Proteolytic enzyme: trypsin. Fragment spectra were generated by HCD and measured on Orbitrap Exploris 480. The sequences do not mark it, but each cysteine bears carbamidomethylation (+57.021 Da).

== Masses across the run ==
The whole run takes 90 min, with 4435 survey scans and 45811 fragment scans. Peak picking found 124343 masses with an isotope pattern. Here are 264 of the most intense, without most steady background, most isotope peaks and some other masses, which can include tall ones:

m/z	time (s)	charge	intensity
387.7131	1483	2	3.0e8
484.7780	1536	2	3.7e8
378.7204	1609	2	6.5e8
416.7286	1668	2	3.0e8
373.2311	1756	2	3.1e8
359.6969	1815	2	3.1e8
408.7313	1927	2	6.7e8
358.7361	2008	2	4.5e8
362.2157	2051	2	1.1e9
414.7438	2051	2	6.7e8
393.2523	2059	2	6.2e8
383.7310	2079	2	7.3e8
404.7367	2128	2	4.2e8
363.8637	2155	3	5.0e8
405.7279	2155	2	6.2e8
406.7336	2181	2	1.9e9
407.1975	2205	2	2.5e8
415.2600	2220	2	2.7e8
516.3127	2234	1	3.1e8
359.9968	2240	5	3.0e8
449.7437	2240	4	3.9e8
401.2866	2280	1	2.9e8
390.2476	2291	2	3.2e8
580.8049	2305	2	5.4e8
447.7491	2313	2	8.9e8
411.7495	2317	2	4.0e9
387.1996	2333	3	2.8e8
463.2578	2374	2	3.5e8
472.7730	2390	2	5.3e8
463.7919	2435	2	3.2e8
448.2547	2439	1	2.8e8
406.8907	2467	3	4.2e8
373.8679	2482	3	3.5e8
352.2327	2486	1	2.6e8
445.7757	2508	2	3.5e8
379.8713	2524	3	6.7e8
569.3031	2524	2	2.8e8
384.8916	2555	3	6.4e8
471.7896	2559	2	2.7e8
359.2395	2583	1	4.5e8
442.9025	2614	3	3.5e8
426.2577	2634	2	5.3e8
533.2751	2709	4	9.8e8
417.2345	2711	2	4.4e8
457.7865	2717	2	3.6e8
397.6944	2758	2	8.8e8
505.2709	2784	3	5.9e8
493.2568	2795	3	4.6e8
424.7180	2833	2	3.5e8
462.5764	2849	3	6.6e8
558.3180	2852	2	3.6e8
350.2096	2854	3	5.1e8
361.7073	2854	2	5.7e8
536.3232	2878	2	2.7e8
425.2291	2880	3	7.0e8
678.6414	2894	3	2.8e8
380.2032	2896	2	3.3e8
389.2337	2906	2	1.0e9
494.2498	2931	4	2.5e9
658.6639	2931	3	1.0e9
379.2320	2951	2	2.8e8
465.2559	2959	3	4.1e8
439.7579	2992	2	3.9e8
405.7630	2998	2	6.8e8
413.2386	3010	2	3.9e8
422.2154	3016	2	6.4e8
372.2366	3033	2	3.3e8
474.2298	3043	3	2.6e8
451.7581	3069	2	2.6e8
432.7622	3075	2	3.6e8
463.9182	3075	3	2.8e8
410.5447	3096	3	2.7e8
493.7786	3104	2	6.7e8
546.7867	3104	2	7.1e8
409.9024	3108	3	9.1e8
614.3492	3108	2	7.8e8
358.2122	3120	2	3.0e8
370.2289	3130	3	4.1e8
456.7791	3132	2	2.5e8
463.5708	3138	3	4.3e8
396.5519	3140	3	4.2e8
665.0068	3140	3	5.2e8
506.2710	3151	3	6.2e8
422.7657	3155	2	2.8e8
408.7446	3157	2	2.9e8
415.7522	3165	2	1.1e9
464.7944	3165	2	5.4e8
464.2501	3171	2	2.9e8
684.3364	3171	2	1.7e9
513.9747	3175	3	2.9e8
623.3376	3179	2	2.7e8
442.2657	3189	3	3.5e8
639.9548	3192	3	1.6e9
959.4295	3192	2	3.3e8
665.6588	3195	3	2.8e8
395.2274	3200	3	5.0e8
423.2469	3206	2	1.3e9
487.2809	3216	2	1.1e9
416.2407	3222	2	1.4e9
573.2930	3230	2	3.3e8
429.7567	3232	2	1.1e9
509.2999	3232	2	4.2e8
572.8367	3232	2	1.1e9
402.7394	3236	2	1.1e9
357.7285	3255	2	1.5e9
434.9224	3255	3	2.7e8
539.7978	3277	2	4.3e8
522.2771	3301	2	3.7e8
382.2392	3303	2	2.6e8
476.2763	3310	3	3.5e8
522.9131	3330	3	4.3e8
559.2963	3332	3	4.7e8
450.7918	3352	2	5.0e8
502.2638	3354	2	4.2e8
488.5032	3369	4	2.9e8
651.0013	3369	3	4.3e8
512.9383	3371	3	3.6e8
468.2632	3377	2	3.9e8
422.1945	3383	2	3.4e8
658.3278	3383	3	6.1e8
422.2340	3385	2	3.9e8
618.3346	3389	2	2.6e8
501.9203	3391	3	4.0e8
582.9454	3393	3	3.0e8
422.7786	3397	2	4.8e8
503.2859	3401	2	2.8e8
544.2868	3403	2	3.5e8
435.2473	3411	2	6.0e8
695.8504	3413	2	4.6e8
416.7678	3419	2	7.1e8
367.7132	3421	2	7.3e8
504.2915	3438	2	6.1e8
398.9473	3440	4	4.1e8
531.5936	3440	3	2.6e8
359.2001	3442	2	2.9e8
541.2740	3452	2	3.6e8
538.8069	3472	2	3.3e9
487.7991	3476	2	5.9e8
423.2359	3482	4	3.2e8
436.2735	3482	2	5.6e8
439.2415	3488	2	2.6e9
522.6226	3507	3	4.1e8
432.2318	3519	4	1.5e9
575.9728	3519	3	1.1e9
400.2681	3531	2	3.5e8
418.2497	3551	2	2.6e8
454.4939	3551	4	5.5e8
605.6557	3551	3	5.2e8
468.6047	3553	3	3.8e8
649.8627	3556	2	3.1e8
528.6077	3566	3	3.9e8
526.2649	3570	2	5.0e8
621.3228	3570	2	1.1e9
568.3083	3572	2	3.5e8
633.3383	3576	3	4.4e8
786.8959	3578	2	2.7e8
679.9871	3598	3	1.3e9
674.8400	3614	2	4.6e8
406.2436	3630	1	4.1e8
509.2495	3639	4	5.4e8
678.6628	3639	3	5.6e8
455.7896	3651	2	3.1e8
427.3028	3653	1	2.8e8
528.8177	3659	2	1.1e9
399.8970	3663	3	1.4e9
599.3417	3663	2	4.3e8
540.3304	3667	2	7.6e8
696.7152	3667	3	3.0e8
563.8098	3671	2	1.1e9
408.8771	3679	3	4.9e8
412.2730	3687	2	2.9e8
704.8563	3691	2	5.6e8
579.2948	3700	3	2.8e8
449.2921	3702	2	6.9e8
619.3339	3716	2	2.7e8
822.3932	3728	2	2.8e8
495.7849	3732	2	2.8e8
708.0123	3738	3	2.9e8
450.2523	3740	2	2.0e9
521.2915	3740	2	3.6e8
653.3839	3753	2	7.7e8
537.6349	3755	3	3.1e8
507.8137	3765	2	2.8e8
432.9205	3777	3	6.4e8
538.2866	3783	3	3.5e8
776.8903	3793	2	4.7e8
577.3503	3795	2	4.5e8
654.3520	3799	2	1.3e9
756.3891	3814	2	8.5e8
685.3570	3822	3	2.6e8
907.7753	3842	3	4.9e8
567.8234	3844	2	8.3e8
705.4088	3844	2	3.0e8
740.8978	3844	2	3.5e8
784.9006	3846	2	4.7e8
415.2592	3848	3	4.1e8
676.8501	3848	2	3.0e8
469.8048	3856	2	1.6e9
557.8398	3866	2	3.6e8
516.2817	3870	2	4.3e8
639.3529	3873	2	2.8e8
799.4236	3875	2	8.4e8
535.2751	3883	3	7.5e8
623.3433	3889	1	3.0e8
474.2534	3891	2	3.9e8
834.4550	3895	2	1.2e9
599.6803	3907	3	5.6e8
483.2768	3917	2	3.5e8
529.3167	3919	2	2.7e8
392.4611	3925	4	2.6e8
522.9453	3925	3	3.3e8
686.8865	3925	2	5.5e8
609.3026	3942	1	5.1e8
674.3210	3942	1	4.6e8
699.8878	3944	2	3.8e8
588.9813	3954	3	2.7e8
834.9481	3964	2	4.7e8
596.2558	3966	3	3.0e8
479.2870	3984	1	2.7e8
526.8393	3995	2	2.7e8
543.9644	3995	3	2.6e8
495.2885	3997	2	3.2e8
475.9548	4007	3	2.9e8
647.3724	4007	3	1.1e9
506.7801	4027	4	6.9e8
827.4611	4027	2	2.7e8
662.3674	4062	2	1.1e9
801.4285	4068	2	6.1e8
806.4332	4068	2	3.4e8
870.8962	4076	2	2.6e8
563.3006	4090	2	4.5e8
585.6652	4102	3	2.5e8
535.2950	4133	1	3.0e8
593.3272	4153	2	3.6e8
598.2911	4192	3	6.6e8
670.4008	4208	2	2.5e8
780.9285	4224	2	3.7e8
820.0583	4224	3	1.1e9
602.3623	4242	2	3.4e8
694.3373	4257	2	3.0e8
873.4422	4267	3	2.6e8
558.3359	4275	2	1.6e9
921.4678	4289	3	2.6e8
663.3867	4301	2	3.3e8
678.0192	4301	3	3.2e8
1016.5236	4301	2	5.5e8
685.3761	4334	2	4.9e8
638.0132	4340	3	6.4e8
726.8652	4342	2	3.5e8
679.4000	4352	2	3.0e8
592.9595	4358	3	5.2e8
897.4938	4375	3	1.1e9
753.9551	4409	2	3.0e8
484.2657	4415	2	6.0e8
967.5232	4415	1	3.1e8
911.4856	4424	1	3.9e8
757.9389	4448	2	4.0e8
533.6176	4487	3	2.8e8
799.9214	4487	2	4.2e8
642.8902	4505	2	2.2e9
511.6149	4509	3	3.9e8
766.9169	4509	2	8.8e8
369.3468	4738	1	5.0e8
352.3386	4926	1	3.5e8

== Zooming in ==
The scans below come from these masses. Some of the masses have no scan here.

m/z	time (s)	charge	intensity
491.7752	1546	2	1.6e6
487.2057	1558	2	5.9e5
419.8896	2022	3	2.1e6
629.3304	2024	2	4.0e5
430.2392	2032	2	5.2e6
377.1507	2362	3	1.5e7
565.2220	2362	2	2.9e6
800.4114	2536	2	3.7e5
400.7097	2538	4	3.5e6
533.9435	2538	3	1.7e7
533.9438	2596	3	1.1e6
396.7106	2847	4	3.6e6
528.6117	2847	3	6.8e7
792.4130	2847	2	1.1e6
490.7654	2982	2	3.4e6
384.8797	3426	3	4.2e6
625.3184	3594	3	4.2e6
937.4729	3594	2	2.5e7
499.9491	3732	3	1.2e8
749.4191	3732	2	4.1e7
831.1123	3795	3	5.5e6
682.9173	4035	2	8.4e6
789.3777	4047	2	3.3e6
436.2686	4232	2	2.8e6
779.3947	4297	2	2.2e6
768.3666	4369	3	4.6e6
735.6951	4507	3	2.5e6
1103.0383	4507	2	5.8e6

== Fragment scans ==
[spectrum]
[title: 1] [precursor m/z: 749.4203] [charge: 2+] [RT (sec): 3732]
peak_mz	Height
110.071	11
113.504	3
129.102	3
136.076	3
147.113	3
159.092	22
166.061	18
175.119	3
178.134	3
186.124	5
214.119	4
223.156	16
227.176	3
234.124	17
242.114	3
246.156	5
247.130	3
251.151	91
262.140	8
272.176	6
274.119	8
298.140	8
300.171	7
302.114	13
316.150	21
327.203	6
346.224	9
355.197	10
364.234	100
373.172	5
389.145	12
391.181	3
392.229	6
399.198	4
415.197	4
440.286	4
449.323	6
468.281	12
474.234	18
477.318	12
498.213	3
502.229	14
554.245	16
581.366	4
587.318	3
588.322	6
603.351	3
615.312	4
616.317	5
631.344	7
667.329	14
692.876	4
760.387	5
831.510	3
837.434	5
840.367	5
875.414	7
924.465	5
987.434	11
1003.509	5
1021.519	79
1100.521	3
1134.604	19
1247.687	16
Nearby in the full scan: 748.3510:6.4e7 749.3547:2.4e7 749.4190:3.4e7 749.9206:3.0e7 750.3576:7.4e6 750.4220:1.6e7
Interpretation: LHLIPSGILYEDK [99%]
Explained peaks:
- 364.234: b3
- 251.151: b2
- 1021.519: y9
- 1134.604: y10
- 223.156: a2
- 554.245: y4
- 1247.687: y11
- 667.329: y5
- 477.318: b4
- 468.281: internal-PSGIL
- 110.071: imm(H)
- 355.197: internal-IPSG
- 346.224: b3-H2O
- 262.140: y2
- 631.344: internal-PSGILY
- 449.323: a4
- 837.434: y7
- 924.465: y8
- 1003.509: y9-H2O
- 373.172: y3-H2O
- 692.876: y12++
- 136.076: imm(Y)
- 391.181: y3
- 129.102: y1-H2O
- 147.113: y1
- 831.510: b8
- 242.114: internal-PSG
- 227.176: internal-LI
Probable co-eluting peptide: NVNAIFGAVDYCR [z=2] - y1 175.119, b2 214.119, b4 399.198, y3 498.213, y7 840.367, y8 987.434, y9 1100.521

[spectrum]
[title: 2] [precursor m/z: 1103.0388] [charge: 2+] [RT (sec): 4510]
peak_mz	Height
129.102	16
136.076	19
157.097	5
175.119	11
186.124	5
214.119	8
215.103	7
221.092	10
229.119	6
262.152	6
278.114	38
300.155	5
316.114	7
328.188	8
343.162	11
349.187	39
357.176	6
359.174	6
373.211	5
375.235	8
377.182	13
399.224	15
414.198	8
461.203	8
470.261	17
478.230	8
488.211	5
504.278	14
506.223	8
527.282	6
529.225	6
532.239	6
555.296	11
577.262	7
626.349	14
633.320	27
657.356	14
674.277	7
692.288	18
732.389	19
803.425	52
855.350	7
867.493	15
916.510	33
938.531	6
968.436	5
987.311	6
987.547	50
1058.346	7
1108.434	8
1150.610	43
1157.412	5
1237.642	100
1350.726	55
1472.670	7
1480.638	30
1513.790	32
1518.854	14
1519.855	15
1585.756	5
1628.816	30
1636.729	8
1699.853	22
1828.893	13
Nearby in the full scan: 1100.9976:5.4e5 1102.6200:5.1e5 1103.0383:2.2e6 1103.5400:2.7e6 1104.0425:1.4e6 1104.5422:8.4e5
Interpretation: YGGVEADYLSYAIAVEELSR [99%]
Explained peaks:
- 1237.642: y11
- 1350.726: y12
- 803.425: y7
- 987.547: y9
- 1150.610: y10
- 349.187: a4
- 278.114: b3
- 916.510: y8
- 1513.790: y13
- 1628.816: y14
- 633.320: y5
- 1699.853: y15
- 136.076: imm(Y)
- 732.389: y6
- 692.288: b7
- 129.102: internal-GV-CO
- 504.278: y4
- 377.182: b4
- 1828.893: y16
- 175.119: y1
- 343.162: internal-GGVE
- 221.092: b2
- 375.235: y3
- 506.223: b5
- 214.119: internal-GGV
- 478.230: a5
- 577.262: b6
- 316.114: internal-EAD
- 674.277: b7-H2O
- 855.350: b8
- 357.176: internal-GVEA
- 262.152: y2
- 229.119: internal-VE
- 359.174: b4-H2O
- 300.155: internal-VEA
- 488.211: b5-H2O
- 968.436: b9
- 157.097: internal-GV

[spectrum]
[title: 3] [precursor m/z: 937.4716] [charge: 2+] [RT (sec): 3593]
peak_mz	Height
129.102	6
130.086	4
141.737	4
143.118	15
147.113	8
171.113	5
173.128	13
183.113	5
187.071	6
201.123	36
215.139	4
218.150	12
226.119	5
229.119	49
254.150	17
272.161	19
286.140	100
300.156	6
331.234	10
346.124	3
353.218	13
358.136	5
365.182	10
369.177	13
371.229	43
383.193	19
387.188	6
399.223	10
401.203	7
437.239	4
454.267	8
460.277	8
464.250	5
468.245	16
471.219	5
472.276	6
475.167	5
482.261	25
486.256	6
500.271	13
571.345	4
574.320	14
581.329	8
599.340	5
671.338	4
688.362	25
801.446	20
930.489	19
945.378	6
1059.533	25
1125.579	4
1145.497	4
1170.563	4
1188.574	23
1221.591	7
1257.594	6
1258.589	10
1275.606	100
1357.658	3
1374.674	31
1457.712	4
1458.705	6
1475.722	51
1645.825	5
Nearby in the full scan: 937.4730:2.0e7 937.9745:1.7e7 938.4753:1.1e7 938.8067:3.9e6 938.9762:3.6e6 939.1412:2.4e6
Interpretation: VEGITVSEEELNNELAK [99%]
Explained peaks:
- 1275.606: y11
- 286.140: b3
- 1475.722: y13
- 229.119: b2
- 371.229: a4
- 201.123: a2
- 1374.674: y12
- 482.261: b5-H2O
- 688.362: y6
- 1059.533: y9
- 1188.574: y10
- 801.446: y7
- 930.489: y8
- 272.161: internal-GIT
- 254.150: internal-GIT-H2O
- 143.118: internal-GI-CO
- 574.320: y5
- 500.271: b5
- 218.150: y2
- 1258.589: y11-NH3
- 399.223: b4
- 331.234: y3
- 147.113: y1
- 460.277: y4
- 581.329: b6-H2O
- 401.203: internal-EGIT
- 1257.594: y11-H2O
- 300.156: internal-EGI
- 129.102: y1-H2O
- 1458.705: y13-NH3
- 187.071: internal-EG
- 472.276: a5
- 1645.825: y15
- 599.340: b6
- 475.167: internal-SEEE
- 471.219: internal-ELNN
- 358.136: internal-NNE
- 171.113: internal-GI
- 671.338: y6-NH3
- 215.139: internal-IT
- 1457.712: y13-H2O
- 130.086: y1-NH3
- 571.345: a6
- 1170.563: y10-H2O
- 346.124: internal-SEE
- 1357.658: y12-NH3

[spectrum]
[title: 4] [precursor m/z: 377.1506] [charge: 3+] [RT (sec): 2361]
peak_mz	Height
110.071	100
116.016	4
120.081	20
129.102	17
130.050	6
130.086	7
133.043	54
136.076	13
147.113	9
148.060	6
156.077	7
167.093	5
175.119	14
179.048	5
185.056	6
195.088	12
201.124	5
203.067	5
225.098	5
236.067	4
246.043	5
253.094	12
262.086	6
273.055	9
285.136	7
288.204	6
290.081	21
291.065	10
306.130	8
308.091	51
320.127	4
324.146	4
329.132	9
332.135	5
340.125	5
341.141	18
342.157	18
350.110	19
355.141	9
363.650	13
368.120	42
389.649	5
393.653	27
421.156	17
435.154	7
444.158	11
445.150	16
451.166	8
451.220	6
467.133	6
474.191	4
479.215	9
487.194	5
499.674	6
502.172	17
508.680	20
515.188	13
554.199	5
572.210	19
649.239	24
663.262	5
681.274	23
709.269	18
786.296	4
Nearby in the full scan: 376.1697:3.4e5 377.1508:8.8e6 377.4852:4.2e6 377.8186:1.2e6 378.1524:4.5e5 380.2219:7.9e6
Interpretation: IDDHFGHCE [99%]
Explained peaks:
- 110.071: imm(H)
- 133.043: imm(C(cam))
- 308.091: y2
- 368.120: internal-DDH
- 393.653: y6++
- 649.239: y5
- 290.081: y2-H2O
- 120.081: imm(F)
- 508.680: y8++
- 342.157: internal-HFG
- 502.172: y4
- 445.150: y3
- 515.188: internal-DDHF
- 479.215: internal-HFGH
- 451.166: y7++
- 148.060: y1
- 499.674: y8-H2O++
- 130.050: y1-H2O
- 201.124: a2
- 786.296: y6

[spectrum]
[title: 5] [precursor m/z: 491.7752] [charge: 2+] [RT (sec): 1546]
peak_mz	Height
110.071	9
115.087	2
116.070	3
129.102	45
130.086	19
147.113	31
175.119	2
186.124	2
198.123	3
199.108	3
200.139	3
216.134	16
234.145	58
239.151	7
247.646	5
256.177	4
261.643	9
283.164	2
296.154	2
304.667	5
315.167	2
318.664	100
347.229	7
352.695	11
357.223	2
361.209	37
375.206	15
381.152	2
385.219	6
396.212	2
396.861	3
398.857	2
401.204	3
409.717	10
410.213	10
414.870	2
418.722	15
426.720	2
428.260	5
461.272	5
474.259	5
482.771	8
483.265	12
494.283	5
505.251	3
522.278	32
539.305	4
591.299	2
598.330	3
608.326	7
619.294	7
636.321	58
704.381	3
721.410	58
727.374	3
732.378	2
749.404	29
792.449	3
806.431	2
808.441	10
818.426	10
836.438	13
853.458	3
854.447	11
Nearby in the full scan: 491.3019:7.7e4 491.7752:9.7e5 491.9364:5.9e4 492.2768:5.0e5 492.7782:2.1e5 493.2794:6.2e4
Interpretation: VREHNISK [99%]
Explained peaks:
- 318.664: b5++
- 721.410: a6
- 234.145: y2
- 636.321: b5
- 129.102: y1-H2O
- 522.278: b4
- 147.113: y1
- 749.404: b6
- 130.086: y1-NH3
- 216.134: y2-H2O
- 375.206: b6++
- 418.722: b7++
- 836.438: b7
- 483.265: precursor-NH3++
- 409.717: b7-H2O++
- 808.441: a7
- 410.213: b7-NH3++
- 818.426: b7-H2O
- 110.071: imm(H)
- 261.643: b4++
- 482.771: precursor-H2O++
- 619.294: b5-NH3
- 239.151: b2-NH3
- 347.229: y3
- 608.326: a5
- 385.219: b3
- 494.283: a4
- 461.272: y4
- 256.177: b2
- 727.374: y6
- 505.251: b4-NH3
- 598.330: y5
- 381.152: internal-EHN
- 732.378: b6-NH3
- 357.223: a3
- 315.167: internal-NIS

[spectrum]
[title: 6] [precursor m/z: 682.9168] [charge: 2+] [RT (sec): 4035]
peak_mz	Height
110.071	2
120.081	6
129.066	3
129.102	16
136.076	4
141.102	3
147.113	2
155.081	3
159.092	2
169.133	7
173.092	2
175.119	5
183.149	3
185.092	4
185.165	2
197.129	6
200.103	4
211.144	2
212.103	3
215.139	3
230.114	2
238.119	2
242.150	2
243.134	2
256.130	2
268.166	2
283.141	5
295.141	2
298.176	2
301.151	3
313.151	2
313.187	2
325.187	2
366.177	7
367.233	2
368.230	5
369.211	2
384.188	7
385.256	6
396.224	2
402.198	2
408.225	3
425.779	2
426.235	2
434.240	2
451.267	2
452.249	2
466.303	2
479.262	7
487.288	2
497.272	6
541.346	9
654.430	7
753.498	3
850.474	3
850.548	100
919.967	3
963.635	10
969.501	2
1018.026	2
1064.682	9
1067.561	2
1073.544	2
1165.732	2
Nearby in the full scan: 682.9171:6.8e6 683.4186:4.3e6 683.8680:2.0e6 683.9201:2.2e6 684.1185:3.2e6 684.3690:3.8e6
Interpretation: AGATTLPVIGVPIR [99%]
Explained peaks:
- 850.548: y8
- 963.635: y9
- 1064.682: y10
- 541.346: y5
- 169.133: internal-PV-CO
- 384.188: b5-H2O
- 654.430: y6
- 197.129: internal-PV
- 385.256: y3
- 497.272: b6-H2O
- 175.119: y1
- 283.141: b4-H2O
- 368.230: y3-NH3
- 200.103: b3
- 155.081: internal-AT-H2O
- 212.103: internal-GAT-H2O
- 183.149: internal-LP-CO
- 301.151: b4
- 129.066: b2
- 753.498: y7
- 215.139: internal-TL
- 466.303: internal-PVIGV
- 425.779: y8++
- 211.144: internal-LP
- 402.198: b5
- 1165.732: y11
- 367.233: internal-PVIG
- 230.114: internal-GAT
- 173.092: internal-AT

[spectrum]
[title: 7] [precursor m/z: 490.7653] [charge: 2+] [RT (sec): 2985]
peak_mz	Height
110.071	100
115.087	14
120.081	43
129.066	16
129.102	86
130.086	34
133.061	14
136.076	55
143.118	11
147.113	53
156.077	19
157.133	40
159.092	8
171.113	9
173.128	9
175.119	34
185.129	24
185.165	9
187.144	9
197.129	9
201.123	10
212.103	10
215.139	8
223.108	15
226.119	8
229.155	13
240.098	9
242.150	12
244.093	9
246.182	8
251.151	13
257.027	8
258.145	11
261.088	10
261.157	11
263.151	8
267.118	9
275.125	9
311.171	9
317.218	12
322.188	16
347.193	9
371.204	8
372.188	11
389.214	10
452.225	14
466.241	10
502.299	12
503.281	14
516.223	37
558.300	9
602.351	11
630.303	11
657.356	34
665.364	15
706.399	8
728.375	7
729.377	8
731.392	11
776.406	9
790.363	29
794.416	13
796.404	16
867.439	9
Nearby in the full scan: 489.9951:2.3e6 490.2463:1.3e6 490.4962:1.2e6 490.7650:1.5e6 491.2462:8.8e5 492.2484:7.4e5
Interpretation: LAMYIQNK [99%]
Explained peaks:
- 129.102: y1-H2O
- 136.076: imm(Y)
- 147.113: y1
- 157.133: a2
- 130.086: y1-NH3
- 185.129: b2
- 796.404: y6
- 665.364: y5
- 502.299: y4
- 261.157: y2
- 372.188: y3-NH3
- 389.214: y3
- 867.439: y7
- 371.204: y3-H2O

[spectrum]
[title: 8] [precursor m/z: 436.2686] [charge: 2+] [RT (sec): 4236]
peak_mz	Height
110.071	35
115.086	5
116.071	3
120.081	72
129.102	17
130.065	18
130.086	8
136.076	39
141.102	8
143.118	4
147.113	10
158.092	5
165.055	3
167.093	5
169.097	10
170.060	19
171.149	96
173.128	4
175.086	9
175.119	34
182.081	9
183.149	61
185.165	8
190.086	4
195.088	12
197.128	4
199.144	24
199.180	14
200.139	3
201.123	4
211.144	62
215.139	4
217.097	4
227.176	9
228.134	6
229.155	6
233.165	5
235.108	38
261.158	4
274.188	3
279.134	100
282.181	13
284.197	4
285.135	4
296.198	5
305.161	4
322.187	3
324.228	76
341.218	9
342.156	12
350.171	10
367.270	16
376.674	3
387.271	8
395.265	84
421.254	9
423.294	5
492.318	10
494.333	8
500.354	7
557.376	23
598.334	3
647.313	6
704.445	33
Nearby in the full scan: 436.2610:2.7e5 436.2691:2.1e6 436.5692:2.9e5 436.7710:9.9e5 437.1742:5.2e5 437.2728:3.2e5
Interpretation: VVPILAPY [95%]
Explained peaks:
- 279.134: y2
- 171.149: a2
- 395.265: internal-PILA
- 324.228: internal-PIL
- 136.076: imm(Y)
- 199.144: b2
- 282.181: internal-LAP
- 492.318: internal-PILAP
- 350.171: y3
- 182.081: y1
- 423.294: internal-VPIL
- 296.198: b3

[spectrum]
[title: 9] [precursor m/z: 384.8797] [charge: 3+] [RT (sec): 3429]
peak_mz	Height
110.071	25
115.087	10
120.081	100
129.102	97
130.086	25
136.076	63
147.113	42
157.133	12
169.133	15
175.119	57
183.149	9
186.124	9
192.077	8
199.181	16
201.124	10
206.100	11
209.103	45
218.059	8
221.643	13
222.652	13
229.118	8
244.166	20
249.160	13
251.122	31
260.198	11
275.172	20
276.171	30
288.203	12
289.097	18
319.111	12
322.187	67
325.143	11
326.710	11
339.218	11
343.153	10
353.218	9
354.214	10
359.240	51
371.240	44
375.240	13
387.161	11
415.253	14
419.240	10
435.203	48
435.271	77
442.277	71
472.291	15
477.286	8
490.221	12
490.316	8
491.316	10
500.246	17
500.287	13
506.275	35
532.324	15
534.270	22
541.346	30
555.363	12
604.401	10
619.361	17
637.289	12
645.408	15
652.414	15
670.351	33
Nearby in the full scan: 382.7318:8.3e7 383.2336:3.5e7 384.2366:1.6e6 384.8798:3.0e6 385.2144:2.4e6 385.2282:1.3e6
Interpretation: FKVPFVCGAK [99%]
Explained peaks:
- 120.081: imm(F)
- 129.102: y1-H2O
- 435.203: y4
- 147.113: y1
- 276.171: b2
- 130.086: y1-NH3
- 534.270: y5
- 275.172: y3
- 289.097: internal-CGA
- 619.361: b5
- 472.291: b4
- 375.240: b3
- 201.124: y2-NH3
Probable co-eluting peptide: AHILPLM[Oxidation]ALR [z=3] - y1 175.119, b2 209.103, y2 288.203, b3 322.187, y3 359.240, b4 435.271, y4 506.275, b5 532.324, b6 645.408

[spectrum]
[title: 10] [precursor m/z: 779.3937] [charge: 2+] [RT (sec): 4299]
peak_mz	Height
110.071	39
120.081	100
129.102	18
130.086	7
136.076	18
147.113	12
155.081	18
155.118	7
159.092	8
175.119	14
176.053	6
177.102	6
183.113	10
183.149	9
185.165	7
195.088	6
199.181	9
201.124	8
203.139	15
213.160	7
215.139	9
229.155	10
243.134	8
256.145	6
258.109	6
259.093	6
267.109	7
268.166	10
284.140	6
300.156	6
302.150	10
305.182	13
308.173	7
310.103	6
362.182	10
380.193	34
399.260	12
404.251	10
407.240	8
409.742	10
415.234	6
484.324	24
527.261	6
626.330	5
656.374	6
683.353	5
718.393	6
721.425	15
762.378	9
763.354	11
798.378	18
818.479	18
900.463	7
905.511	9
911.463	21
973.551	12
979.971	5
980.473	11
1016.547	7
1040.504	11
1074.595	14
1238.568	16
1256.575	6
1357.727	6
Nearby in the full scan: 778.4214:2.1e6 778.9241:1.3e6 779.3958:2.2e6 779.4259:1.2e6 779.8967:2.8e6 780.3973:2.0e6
Interpretation: GHLVFEDIEESVLA [99%]
Explained peaks:
- 120.081: imm(F)
- 110.071: imm(H)
- 911.463: b8
- 798.378: b7
- 1238.568: b11-H2O
- 203.139: y2
- 1040.504: b9
- 407.240: b4
- 308.173: b3
- 1256.575: b11
- 195.088: b2
- 683.353: b6

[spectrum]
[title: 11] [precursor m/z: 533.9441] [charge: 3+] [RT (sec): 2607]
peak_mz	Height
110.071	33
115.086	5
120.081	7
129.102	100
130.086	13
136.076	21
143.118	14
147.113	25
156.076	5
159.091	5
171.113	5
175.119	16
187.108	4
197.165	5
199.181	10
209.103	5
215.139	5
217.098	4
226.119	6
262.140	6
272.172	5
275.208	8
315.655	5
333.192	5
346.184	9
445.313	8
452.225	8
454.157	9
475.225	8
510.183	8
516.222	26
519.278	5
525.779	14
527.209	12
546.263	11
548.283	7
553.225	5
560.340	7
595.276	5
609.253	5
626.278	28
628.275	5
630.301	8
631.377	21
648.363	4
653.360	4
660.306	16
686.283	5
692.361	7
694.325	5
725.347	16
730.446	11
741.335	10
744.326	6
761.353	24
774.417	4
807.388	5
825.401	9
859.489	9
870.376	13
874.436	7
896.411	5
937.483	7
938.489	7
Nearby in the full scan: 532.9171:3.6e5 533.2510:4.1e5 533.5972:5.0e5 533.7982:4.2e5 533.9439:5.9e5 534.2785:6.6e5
Interpretation: RPM[Oxidation]DPQEVADGLKK [99%]
Explained peaks:
- 129.102: y1-H2O
- 516.222: b4
- 147.113: y1
- 631.377: y6
- 130.086: y1-NH3
- 870.376: b7
- 730.446: y7
- 741.335: b6
- 859.489: y8
- 452.225: b4-CH4SO
- 275.208: y2
- 445.313: y4
- 560.340: y5

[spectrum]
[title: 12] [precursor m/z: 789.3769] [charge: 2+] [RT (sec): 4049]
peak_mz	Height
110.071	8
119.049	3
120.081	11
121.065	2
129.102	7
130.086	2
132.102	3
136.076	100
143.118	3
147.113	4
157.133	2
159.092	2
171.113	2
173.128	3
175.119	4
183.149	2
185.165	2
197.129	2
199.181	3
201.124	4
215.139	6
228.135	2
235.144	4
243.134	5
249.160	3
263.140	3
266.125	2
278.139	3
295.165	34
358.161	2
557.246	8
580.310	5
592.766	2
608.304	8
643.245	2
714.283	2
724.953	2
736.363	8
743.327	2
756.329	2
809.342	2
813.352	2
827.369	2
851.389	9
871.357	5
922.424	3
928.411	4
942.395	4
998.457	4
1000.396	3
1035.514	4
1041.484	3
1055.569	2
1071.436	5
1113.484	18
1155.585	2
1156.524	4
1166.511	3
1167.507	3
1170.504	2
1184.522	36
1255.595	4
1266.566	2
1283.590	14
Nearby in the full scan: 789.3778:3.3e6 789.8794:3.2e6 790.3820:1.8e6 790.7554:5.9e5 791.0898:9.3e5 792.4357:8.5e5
Interpretation: LEDLHQDFDAVYL [99%]
Explained peaks:
- 136.076: imm(Y)
- 1184.522: b10
- 295.165: y2
- 1113.484: b9
- 1283.590: b11
- 120.081: imm(F)
- 851.389: b7
- 110.071: imm(H)
- 608.304: b5
- 736.363: b6
- 557.246: b9++
- 215.139: a2
- 243.134: b2
- 580.310: a5
- 1255.595: a11
- 235.144: internal-VY-CO
- 1156.524: a10
- 998.457: b8
- 132.102: y1
- 1167.507: b10-H2O isotope
- 1166.511: b10-H2O
- 263.140: internal-VY
- 143.118: internal-AV-CO
- 358.161: b3
- 171.113: internal-AV
- 592.766: b10++
- 266.125: internal-HQ
- 1266.566: b11-NH3

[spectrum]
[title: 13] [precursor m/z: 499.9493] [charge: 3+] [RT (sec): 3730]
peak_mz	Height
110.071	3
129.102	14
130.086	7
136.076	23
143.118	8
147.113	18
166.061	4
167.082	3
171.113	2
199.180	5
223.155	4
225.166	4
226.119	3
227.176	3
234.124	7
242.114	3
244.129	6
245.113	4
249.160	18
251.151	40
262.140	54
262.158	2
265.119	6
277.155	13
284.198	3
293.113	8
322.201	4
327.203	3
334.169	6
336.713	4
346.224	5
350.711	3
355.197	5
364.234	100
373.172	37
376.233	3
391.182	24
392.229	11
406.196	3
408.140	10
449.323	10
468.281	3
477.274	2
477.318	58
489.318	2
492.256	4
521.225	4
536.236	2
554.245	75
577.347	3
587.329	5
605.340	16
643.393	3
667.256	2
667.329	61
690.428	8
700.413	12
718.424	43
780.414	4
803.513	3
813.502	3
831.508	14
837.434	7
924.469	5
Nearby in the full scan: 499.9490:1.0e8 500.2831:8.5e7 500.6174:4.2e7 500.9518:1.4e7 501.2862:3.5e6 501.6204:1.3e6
Same neutral mass as scan 1, at another charge and at about the same time. Shared peaks include scan 1's b8, y1, y2, y3, y4, y5, y7 and y8.
Interpretation: LHLIPSGILYEDK [99%]
Explained peaks:
- 364.234: b3
- 554.245: y4
- 667.329: y5
- 477.318: b4
- 262.140: y2
- 718.424: b7
- 251.151: b2
- 373.172: y3-H2O
- 391.182: y3
- 136.076: imm(Y)
- 249.160: internal-LY-CO
- 147.113: y1
- 129.102: y1-H2O
- 831.508: b8
- 277.155: internal-LY
- 700.413: b7-H2O
- 449.323: a4
- 408.140: internal-YED
- 293.113: internal-YE
- 690.428: a7
- 143.118: internal-GI-CO
- 837.434: y7
- 130.086: y1-NH3
- 265.119: internal-YE-CO
- 244.129: y2-H2O
- 334.169: y5++
- 346.224: b3-H2O
- 924.469: y8
- 199.180: internal-LI-CO
- 355.197: internal-IPSG
- 223.155: a2
- 521.225: internal-LYED
- 780.414: y6
- 322.201: b6-H2O++
- 245.113: y2-NH3
- 813.502: b8-H2O
- 350.711: b7-H2O++
- 284.198: internal-GIL
- 242.114: internal-PSG
- 227.176: internal-LI
- 643.393: b6-H2O
- 110.071: imm(H)
- 803.513: a8
- 468.281: internal-PSGIL
- 406.196: internal-LYE
- 171.113: internal-GI
- 536.236: y4-H2O

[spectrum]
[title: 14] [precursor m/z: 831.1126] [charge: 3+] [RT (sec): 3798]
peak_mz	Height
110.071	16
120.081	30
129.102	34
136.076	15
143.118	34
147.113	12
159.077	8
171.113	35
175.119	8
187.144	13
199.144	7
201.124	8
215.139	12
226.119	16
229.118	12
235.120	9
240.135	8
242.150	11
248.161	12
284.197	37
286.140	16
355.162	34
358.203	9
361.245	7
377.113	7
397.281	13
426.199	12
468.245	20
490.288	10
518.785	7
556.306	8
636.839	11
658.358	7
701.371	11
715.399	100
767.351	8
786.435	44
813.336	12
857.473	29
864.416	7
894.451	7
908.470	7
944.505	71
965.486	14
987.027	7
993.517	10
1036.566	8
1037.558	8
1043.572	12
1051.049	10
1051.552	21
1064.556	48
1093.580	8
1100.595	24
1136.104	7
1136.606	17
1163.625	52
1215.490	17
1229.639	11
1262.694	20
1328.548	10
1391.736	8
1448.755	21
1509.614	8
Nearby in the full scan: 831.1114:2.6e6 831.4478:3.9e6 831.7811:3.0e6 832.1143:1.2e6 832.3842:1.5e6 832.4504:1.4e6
Interpretation: AVLLMAGDHGVVVEGVSAAPQEITK [99%]
Explained peaks:
- 715.399: y6
- 944.505: y9
- 1163.625: b12
- 1064.556: b11
- 786.435: y7
- 284.197: b3
- 171.113: b2
- 355.162: internal-PQE
- 143.118: a2
- 129.102: y1-H2O
- 857.473: y8
- 1100.595: y11
- 1448.755: b15
- 468.245: internal-PQEI
- 1262.694: b13
- 226.119: internal-PQ
- 110.071: imm(H)
- 286.140: internal-VEG
- 965.486: b10
- 187.144: internal-IT-CO
- 397.281: b4
- 147.113: y1
- 229.118: internal-VE
- 215.139: internal-IT
- 1043.572: y10
- 248.161: y2
- 426.199: internal-APQE
- 1229.639: y12
- 490.288: y4
- 358.203: y6++
- 1391.736: b14
- 159.077: internal-SA
- 240.135: internal-AAP
- 201.124: internal-VE-CO
- 1036.566: a11
- 199.144: internal-VV
- 361.245: y3
- 908.470: b9

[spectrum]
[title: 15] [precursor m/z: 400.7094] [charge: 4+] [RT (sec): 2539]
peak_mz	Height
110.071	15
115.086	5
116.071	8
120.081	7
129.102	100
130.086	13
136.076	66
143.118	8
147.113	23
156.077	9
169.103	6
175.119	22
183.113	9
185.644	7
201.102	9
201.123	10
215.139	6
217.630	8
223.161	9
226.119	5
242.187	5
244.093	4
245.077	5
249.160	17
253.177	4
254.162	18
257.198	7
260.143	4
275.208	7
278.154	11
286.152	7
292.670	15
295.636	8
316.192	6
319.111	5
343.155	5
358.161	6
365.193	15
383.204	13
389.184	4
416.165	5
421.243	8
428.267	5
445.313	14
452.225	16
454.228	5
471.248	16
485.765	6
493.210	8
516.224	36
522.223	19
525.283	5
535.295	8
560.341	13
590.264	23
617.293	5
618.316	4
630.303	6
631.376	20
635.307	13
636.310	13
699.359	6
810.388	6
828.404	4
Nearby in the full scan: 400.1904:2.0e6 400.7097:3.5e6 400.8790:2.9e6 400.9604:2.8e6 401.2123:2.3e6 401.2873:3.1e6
Same neutral mass as scan 11, at another charge. Recurring here: scan 11's b4, y1, y2, y4, y5 and y6.
Interpretation: RPM[Oxidation]DPQEVADGLKK [99%]
Explained peaks:
- 129.102: y1-H2O
- 516.224: b4
- 147.113: y1
- 631.376: y6
- 254.162: b2
- 452.225: b4-CH4SO
- 445.313: y4
- 560.341: y5
- 130.086: y1-NH3
- 201.102: b3++
- 223.161: y4++
- 421.243: y8-H2O++
- 257.198: y2-H2O
- 275.208: y2
- 316.192: y6++
- 485.765: y9-NH3++
- 454.228: internal-PQEV
- 244.093: internal-ADG

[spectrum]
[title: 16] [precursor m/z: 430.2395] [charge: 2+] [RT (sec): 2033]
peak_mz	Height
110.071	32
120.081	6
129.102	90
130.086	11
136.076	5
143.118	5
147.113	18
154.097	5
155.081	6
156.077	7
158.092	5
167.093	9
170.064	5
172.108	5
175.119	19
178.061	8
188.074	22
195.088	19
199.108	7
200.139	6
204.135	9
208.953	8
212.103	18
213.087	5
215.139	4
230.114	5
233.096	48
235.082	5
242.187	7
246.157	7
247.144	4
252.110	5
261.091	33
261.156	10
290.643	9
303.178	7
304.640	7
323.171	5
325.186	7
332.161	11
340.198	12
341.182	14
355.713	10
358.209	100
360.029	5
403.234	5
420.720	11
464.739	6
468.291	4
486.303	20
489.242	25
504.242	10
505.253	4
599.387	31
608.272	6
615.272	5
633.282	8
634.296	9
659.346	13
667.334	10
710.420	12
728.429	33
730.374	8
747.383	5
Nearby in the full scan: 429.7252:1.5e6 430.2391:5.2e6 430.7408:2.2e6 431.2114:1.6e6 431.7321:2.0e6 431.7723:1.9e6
Interpretation: MELKPNK [99%]
Explained peaks:
- 358.209: y3
- 129.102: y1-H2O
- 233.096: a2
- 728.429: y6
- 261.091: b2
- 599.387: y5
- 486.303: y4
- 147.113: y1
- 341.182: y3-NH3
- 340.198: y3-H2O
- 710.420: y6-H2O
- 130.086: y1-NH3
- 261.156: y2
- 355.713: y6-H2O++
- 468.291: y4-H2O

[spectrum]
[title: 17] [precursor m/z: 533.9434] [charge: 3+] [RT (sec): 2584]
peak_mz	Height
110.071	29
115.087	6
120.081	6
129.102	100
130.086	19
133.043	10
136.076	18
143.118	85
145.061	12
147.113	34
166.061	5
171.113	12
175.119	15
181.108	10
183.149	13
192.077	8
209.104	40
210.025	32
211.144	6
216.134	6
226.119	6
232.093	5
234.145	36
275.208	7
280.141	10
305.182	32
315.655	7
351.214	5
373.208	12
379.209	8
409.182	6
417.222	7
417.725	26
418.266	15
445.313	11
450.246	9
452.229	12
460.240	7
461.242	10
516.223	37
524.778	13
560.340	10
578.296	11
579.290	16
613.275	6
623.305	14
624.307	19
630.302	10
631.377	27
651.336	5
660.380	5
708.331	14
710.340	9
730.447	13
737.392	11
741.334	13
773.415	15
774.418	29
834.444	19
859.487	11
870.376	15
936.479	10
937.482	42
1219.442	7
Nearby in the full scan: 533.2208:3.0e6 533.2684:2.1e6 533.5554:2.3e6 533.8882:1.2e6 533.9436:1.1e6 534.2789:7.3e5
Same neutral mass as scan 15, at another charge. Shared peaks include that scan's b4, y1, y2, y4, y5 and y6.
Interpretation: RPM[Oxidation]DPQEVADGLKK [99%]
Explained peaks:
- 129.102: y1-H2O
- 516.223: b4
- 147.113: y1
- 631.377: y6
- 130.086: y1-NH3
- 870.376: b7
- 741.334: b6
- 730.447: y7
- 859.487: y8
- 445.313: y4
- 560.340: y5
- 275.208: y2
- 613.275: b5

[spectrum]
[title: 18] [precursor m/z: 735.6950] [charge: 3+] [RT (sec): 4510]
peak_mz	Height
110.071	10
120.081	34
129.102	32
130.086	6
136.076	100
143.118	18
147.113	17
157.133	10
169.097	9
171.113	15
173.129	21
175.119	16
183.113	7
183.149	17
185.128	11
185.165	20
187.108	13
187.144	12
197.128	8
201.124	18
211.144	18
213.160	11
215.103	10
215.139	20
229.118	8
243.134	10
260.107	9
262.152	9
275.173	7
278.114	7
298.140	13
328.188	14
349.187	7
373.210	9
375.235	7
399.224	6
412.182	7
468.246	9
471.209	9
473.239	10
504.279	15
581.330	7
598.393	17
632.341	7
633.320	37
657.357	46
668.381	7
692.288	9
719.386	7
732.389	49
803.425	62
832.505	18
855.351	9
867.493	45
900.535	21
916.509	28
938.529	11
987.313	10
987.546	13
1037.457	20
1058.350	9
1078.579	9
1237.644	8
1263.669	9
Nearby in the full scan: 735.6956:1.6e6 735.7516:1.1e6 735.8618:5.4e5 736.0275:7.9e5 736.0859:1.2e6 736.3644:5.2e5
The same neutral mass as scan 2, in a different charge state and at about the same time. Shared peaks include scan 2's y3, y4, y5, y6, y7, y8, y9 and y11.
Interpretation: YGGVEADYLSYAIAVEELSR [99%]
Explained peaks:
- 136.076: imm(Y)
- 803.425: y7
- 732.389: y6
- 633.320: y5
- 916.509: y8
- 1037.457: b10-H2O
- 175.119: y1
- 504.279: y4
- 987.546: y9
- 262.152: y2
- 855.351: b8
- 692.288: b7
- 1237.644: y11
- 278.114: b3
- 375.235: y3

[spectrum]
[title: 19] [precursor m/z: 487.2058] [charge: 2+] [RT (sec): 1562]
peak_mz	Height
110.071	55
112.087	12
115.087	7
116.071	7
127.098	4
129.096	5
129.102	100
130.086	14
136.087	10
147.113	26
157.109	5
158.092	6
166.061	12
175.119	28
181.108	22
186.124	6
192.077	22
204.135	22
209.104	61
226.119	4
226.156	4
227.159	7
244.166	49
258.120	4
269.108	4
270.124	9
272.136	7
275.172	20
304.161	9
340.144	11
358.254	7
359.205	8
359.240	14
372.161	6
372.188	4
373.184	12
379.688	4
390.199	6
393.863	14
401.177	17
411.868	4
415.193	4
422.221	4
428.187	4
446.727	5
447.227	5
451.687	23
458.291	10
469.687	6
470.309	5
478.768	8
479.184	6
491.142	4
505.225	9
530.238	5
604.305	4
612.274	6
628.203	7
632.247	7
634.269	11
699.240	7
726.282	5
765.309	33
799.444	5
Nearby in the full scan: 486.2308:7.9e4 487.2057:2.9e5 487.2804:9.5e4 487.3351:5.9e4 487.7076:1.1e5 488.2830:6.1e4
Interpretation: AHMEDDAGK [99%]
Explained peaks:
- 129.102: y1-H2O
- 209.104: b2
- 110.071: imm(H)
- 765.309: y7
- 147.113: y1
- 451.687: y8++
- 204.135: y2
- 181.108: a2
- 275.172: y3
- 130.086: y1-NH3
- 340.144: b3
- 634.269: y6
- 505.225: y5
- 699.240: b6
- 390.199: y4
- 186.124: y2-H2O
- 491.142: internal-MEDD
- 372.188: y4-H2O

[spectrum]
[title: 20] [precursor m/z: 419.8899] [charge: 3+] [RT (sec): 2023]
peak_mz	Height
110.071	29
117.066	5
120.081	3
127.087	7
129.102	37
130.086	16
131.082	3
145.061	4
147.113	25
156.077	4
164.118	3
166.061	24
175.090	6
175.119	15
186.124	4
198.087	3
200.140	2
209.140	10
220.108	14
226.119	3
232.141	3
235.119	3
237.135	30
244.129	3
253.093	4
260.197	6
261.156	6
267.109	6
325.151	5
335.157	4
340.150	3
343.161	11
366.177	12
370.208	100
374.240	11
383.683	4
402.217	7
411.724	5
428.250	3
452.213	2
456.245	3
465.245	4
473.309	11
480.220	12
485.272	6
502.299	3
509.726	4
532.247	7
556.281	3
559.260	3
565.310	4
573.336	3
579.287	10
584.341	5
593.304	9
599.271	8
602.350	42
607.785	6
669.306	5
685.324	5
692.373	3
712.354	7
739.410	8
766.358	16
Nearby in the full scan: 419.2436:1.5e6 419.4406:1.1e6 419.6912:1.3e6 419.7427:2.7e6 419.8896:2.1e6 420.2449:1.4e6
Interpretation: NVRGEEAQLNK [99%]
Explained peaks:
- 129.102: y1-H2O
- 147.113: y1
- 130.086: y1-NH3
- 374.240: y3
- 485.272: y4-NH3
- 261.156: y2
- 685.324: b6
- 186.124: a2
- 556.281: b5
- 502.299: y4
- 244.129: y2-NH3
- 131.082: y2++
- 573.336: y5

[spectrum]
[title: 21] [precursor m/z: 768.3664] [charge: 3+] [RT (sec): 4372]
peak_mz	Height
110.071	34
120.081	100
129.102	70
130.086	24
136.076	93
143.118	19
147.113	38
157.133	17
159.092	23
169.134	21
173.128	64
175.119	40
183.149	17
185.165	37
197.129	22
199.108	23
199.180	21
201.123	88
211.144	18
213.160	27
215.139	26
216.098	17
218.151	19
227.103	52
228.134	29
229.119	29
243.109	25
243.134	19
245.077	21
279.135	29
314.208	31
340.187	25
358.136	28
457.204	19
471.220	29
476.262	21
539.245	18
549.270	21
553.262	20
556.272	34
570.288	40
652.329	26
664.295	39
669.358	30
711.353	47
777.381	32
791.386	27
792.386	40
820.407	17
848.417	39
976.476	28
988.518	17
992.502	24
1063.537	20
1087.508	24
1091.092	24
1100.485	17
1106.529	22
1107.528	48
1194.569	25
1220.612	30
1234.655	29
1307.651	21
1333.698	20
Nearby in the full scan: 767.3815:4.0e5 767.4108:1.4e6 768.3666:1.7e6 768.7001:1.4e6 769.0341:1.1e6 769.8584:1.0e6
Interpretation: QAQGQELTDEVQQAIDAMEAK [90%]
Explained peaks:
- 201.123: y2-NH3
- 129.102: y1-H2O
- 848.417: y8
- 664.295: y6
- 147.113: y1
- 777.381: y7
- 976.476: y9
- 130.086: y1-NH3
- 1087.508: y10-NH3
- 549.270: y5
- 218.151: y2
- 1100.485: b10

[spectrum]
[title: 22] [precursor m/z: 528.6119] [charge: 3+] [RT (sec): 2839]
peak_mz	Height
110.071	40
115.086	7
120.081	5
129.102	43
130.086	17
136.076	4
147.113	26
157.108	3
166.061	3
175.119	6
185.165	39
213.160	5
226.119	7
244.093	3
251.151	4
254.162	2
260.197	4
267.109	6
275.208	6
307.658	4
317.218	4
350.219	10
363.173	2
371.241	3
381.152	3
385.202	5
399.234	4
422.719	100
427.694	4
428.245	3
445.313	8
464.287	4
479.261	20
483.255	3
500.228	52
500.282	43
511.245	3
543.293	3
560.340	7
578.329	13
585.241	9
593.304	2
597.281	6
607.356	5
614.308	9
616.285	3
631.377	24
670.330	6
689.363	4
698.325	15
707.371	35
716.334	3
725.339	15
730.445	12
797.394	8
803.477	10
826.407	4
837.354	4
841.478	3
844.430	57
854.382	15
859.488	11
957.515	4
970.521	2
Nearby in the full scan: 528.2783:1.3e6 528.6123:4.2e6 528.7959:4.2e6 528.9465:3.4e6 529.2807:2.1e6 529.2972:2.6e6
Against scan 17, this peptide measures about 15.99 Da lighter. Recurring here: scan 17's y1, y2, y4, y5, y6, y7 and y8. Shifted by that mass: scan 17's b4 to 500.228, b5 to 597.281, b6 to 725.339, b7 to 854.382.
Interpretation: RPMDPQEVADGLKK [99%]
Explained peaks:
- 500.228: b4
- 129.102: y1-H2O
- 147.113: y1
- 631.377: y6
- 130.086: y1-NH3
- 854.382: b7
- 725.339: b6
- 730.445: y7
- 859.488: y8
- 445.313: y4
- 560.340: y5
- 275.208: y2
- 597.281: b5
- 385.202: b3
- 837.354: b7-NH3
- 427.694: b7++
- 244.093: internal-ADG
- 841.478: y8-H2O
- 970.521: y9-NH3
- 254.162: b2
- 363.173: b6++
Probable co-eluting peptide: VIHENFGLK [z=2] - b2 213.160, y2 260.197, y3 317.218, b3 350.219, y4 464.287, b4 479.261, y5 578.329, b5 593.304, y6 707.371, b7 797.394, y7 844.430, y8 957.515

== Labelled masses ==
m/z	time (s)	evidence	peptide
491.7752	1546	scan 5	VREHNISK
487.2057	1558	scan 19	AHMEDDAGK
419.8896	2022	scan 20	NVRGEEAQLNK
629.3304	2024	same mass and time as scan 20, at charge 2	NVRGEEAQLNK
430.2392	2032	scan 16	MELKPNK
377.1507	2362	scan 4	IDDHFGHCE
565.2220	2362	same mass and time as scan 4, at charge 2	IDDHFGHCE
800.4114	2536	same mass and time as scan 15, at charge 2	RPM[Oxidation]DPQEVADGLKK
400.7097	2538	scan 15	RPM[Oxidation]DPQEVADGLKK
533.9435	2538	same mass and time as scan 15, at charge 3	RPM[Oxidation]DPQEVADGLKK
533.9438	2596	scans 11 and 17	RPM[Oxidation]DPQEVADGLKK
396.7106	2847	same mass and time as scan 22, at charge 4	RPMDPQEVADGLKK
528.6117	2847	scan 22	RPMDPQEVADGLKK
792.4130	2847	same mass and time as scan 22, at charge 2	RPMDPQEVADGLKK
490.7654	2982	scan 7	LAMYIQNK
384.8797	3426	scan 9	FKVPFVCGAK
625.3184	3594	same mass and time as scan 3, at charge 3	VEGITVSEEELNNELAK
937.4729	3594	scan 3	VEGITVSEEELNNELAK
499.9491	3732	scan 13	LHLIPSGILYEDK
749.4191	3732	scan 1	LHLIPSGILYEDK
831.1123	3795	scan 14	AVLLMAGDHGVVVEGVSAAPQEITK
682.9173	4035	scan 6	AGATTLPVIGVPIR
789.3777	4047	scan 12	LEDLHQDFDAVYL
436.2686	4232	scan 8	VVPILAPY
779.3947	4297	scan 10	GHLVFEDIEESVLA
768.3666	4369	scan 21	QAQGQELTDEVQQAIDAMEAK
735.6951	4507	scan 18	YGGVEADYLSYAIAVEELSR
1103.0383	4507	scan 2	YGGVEADYLSYAIAVEELSR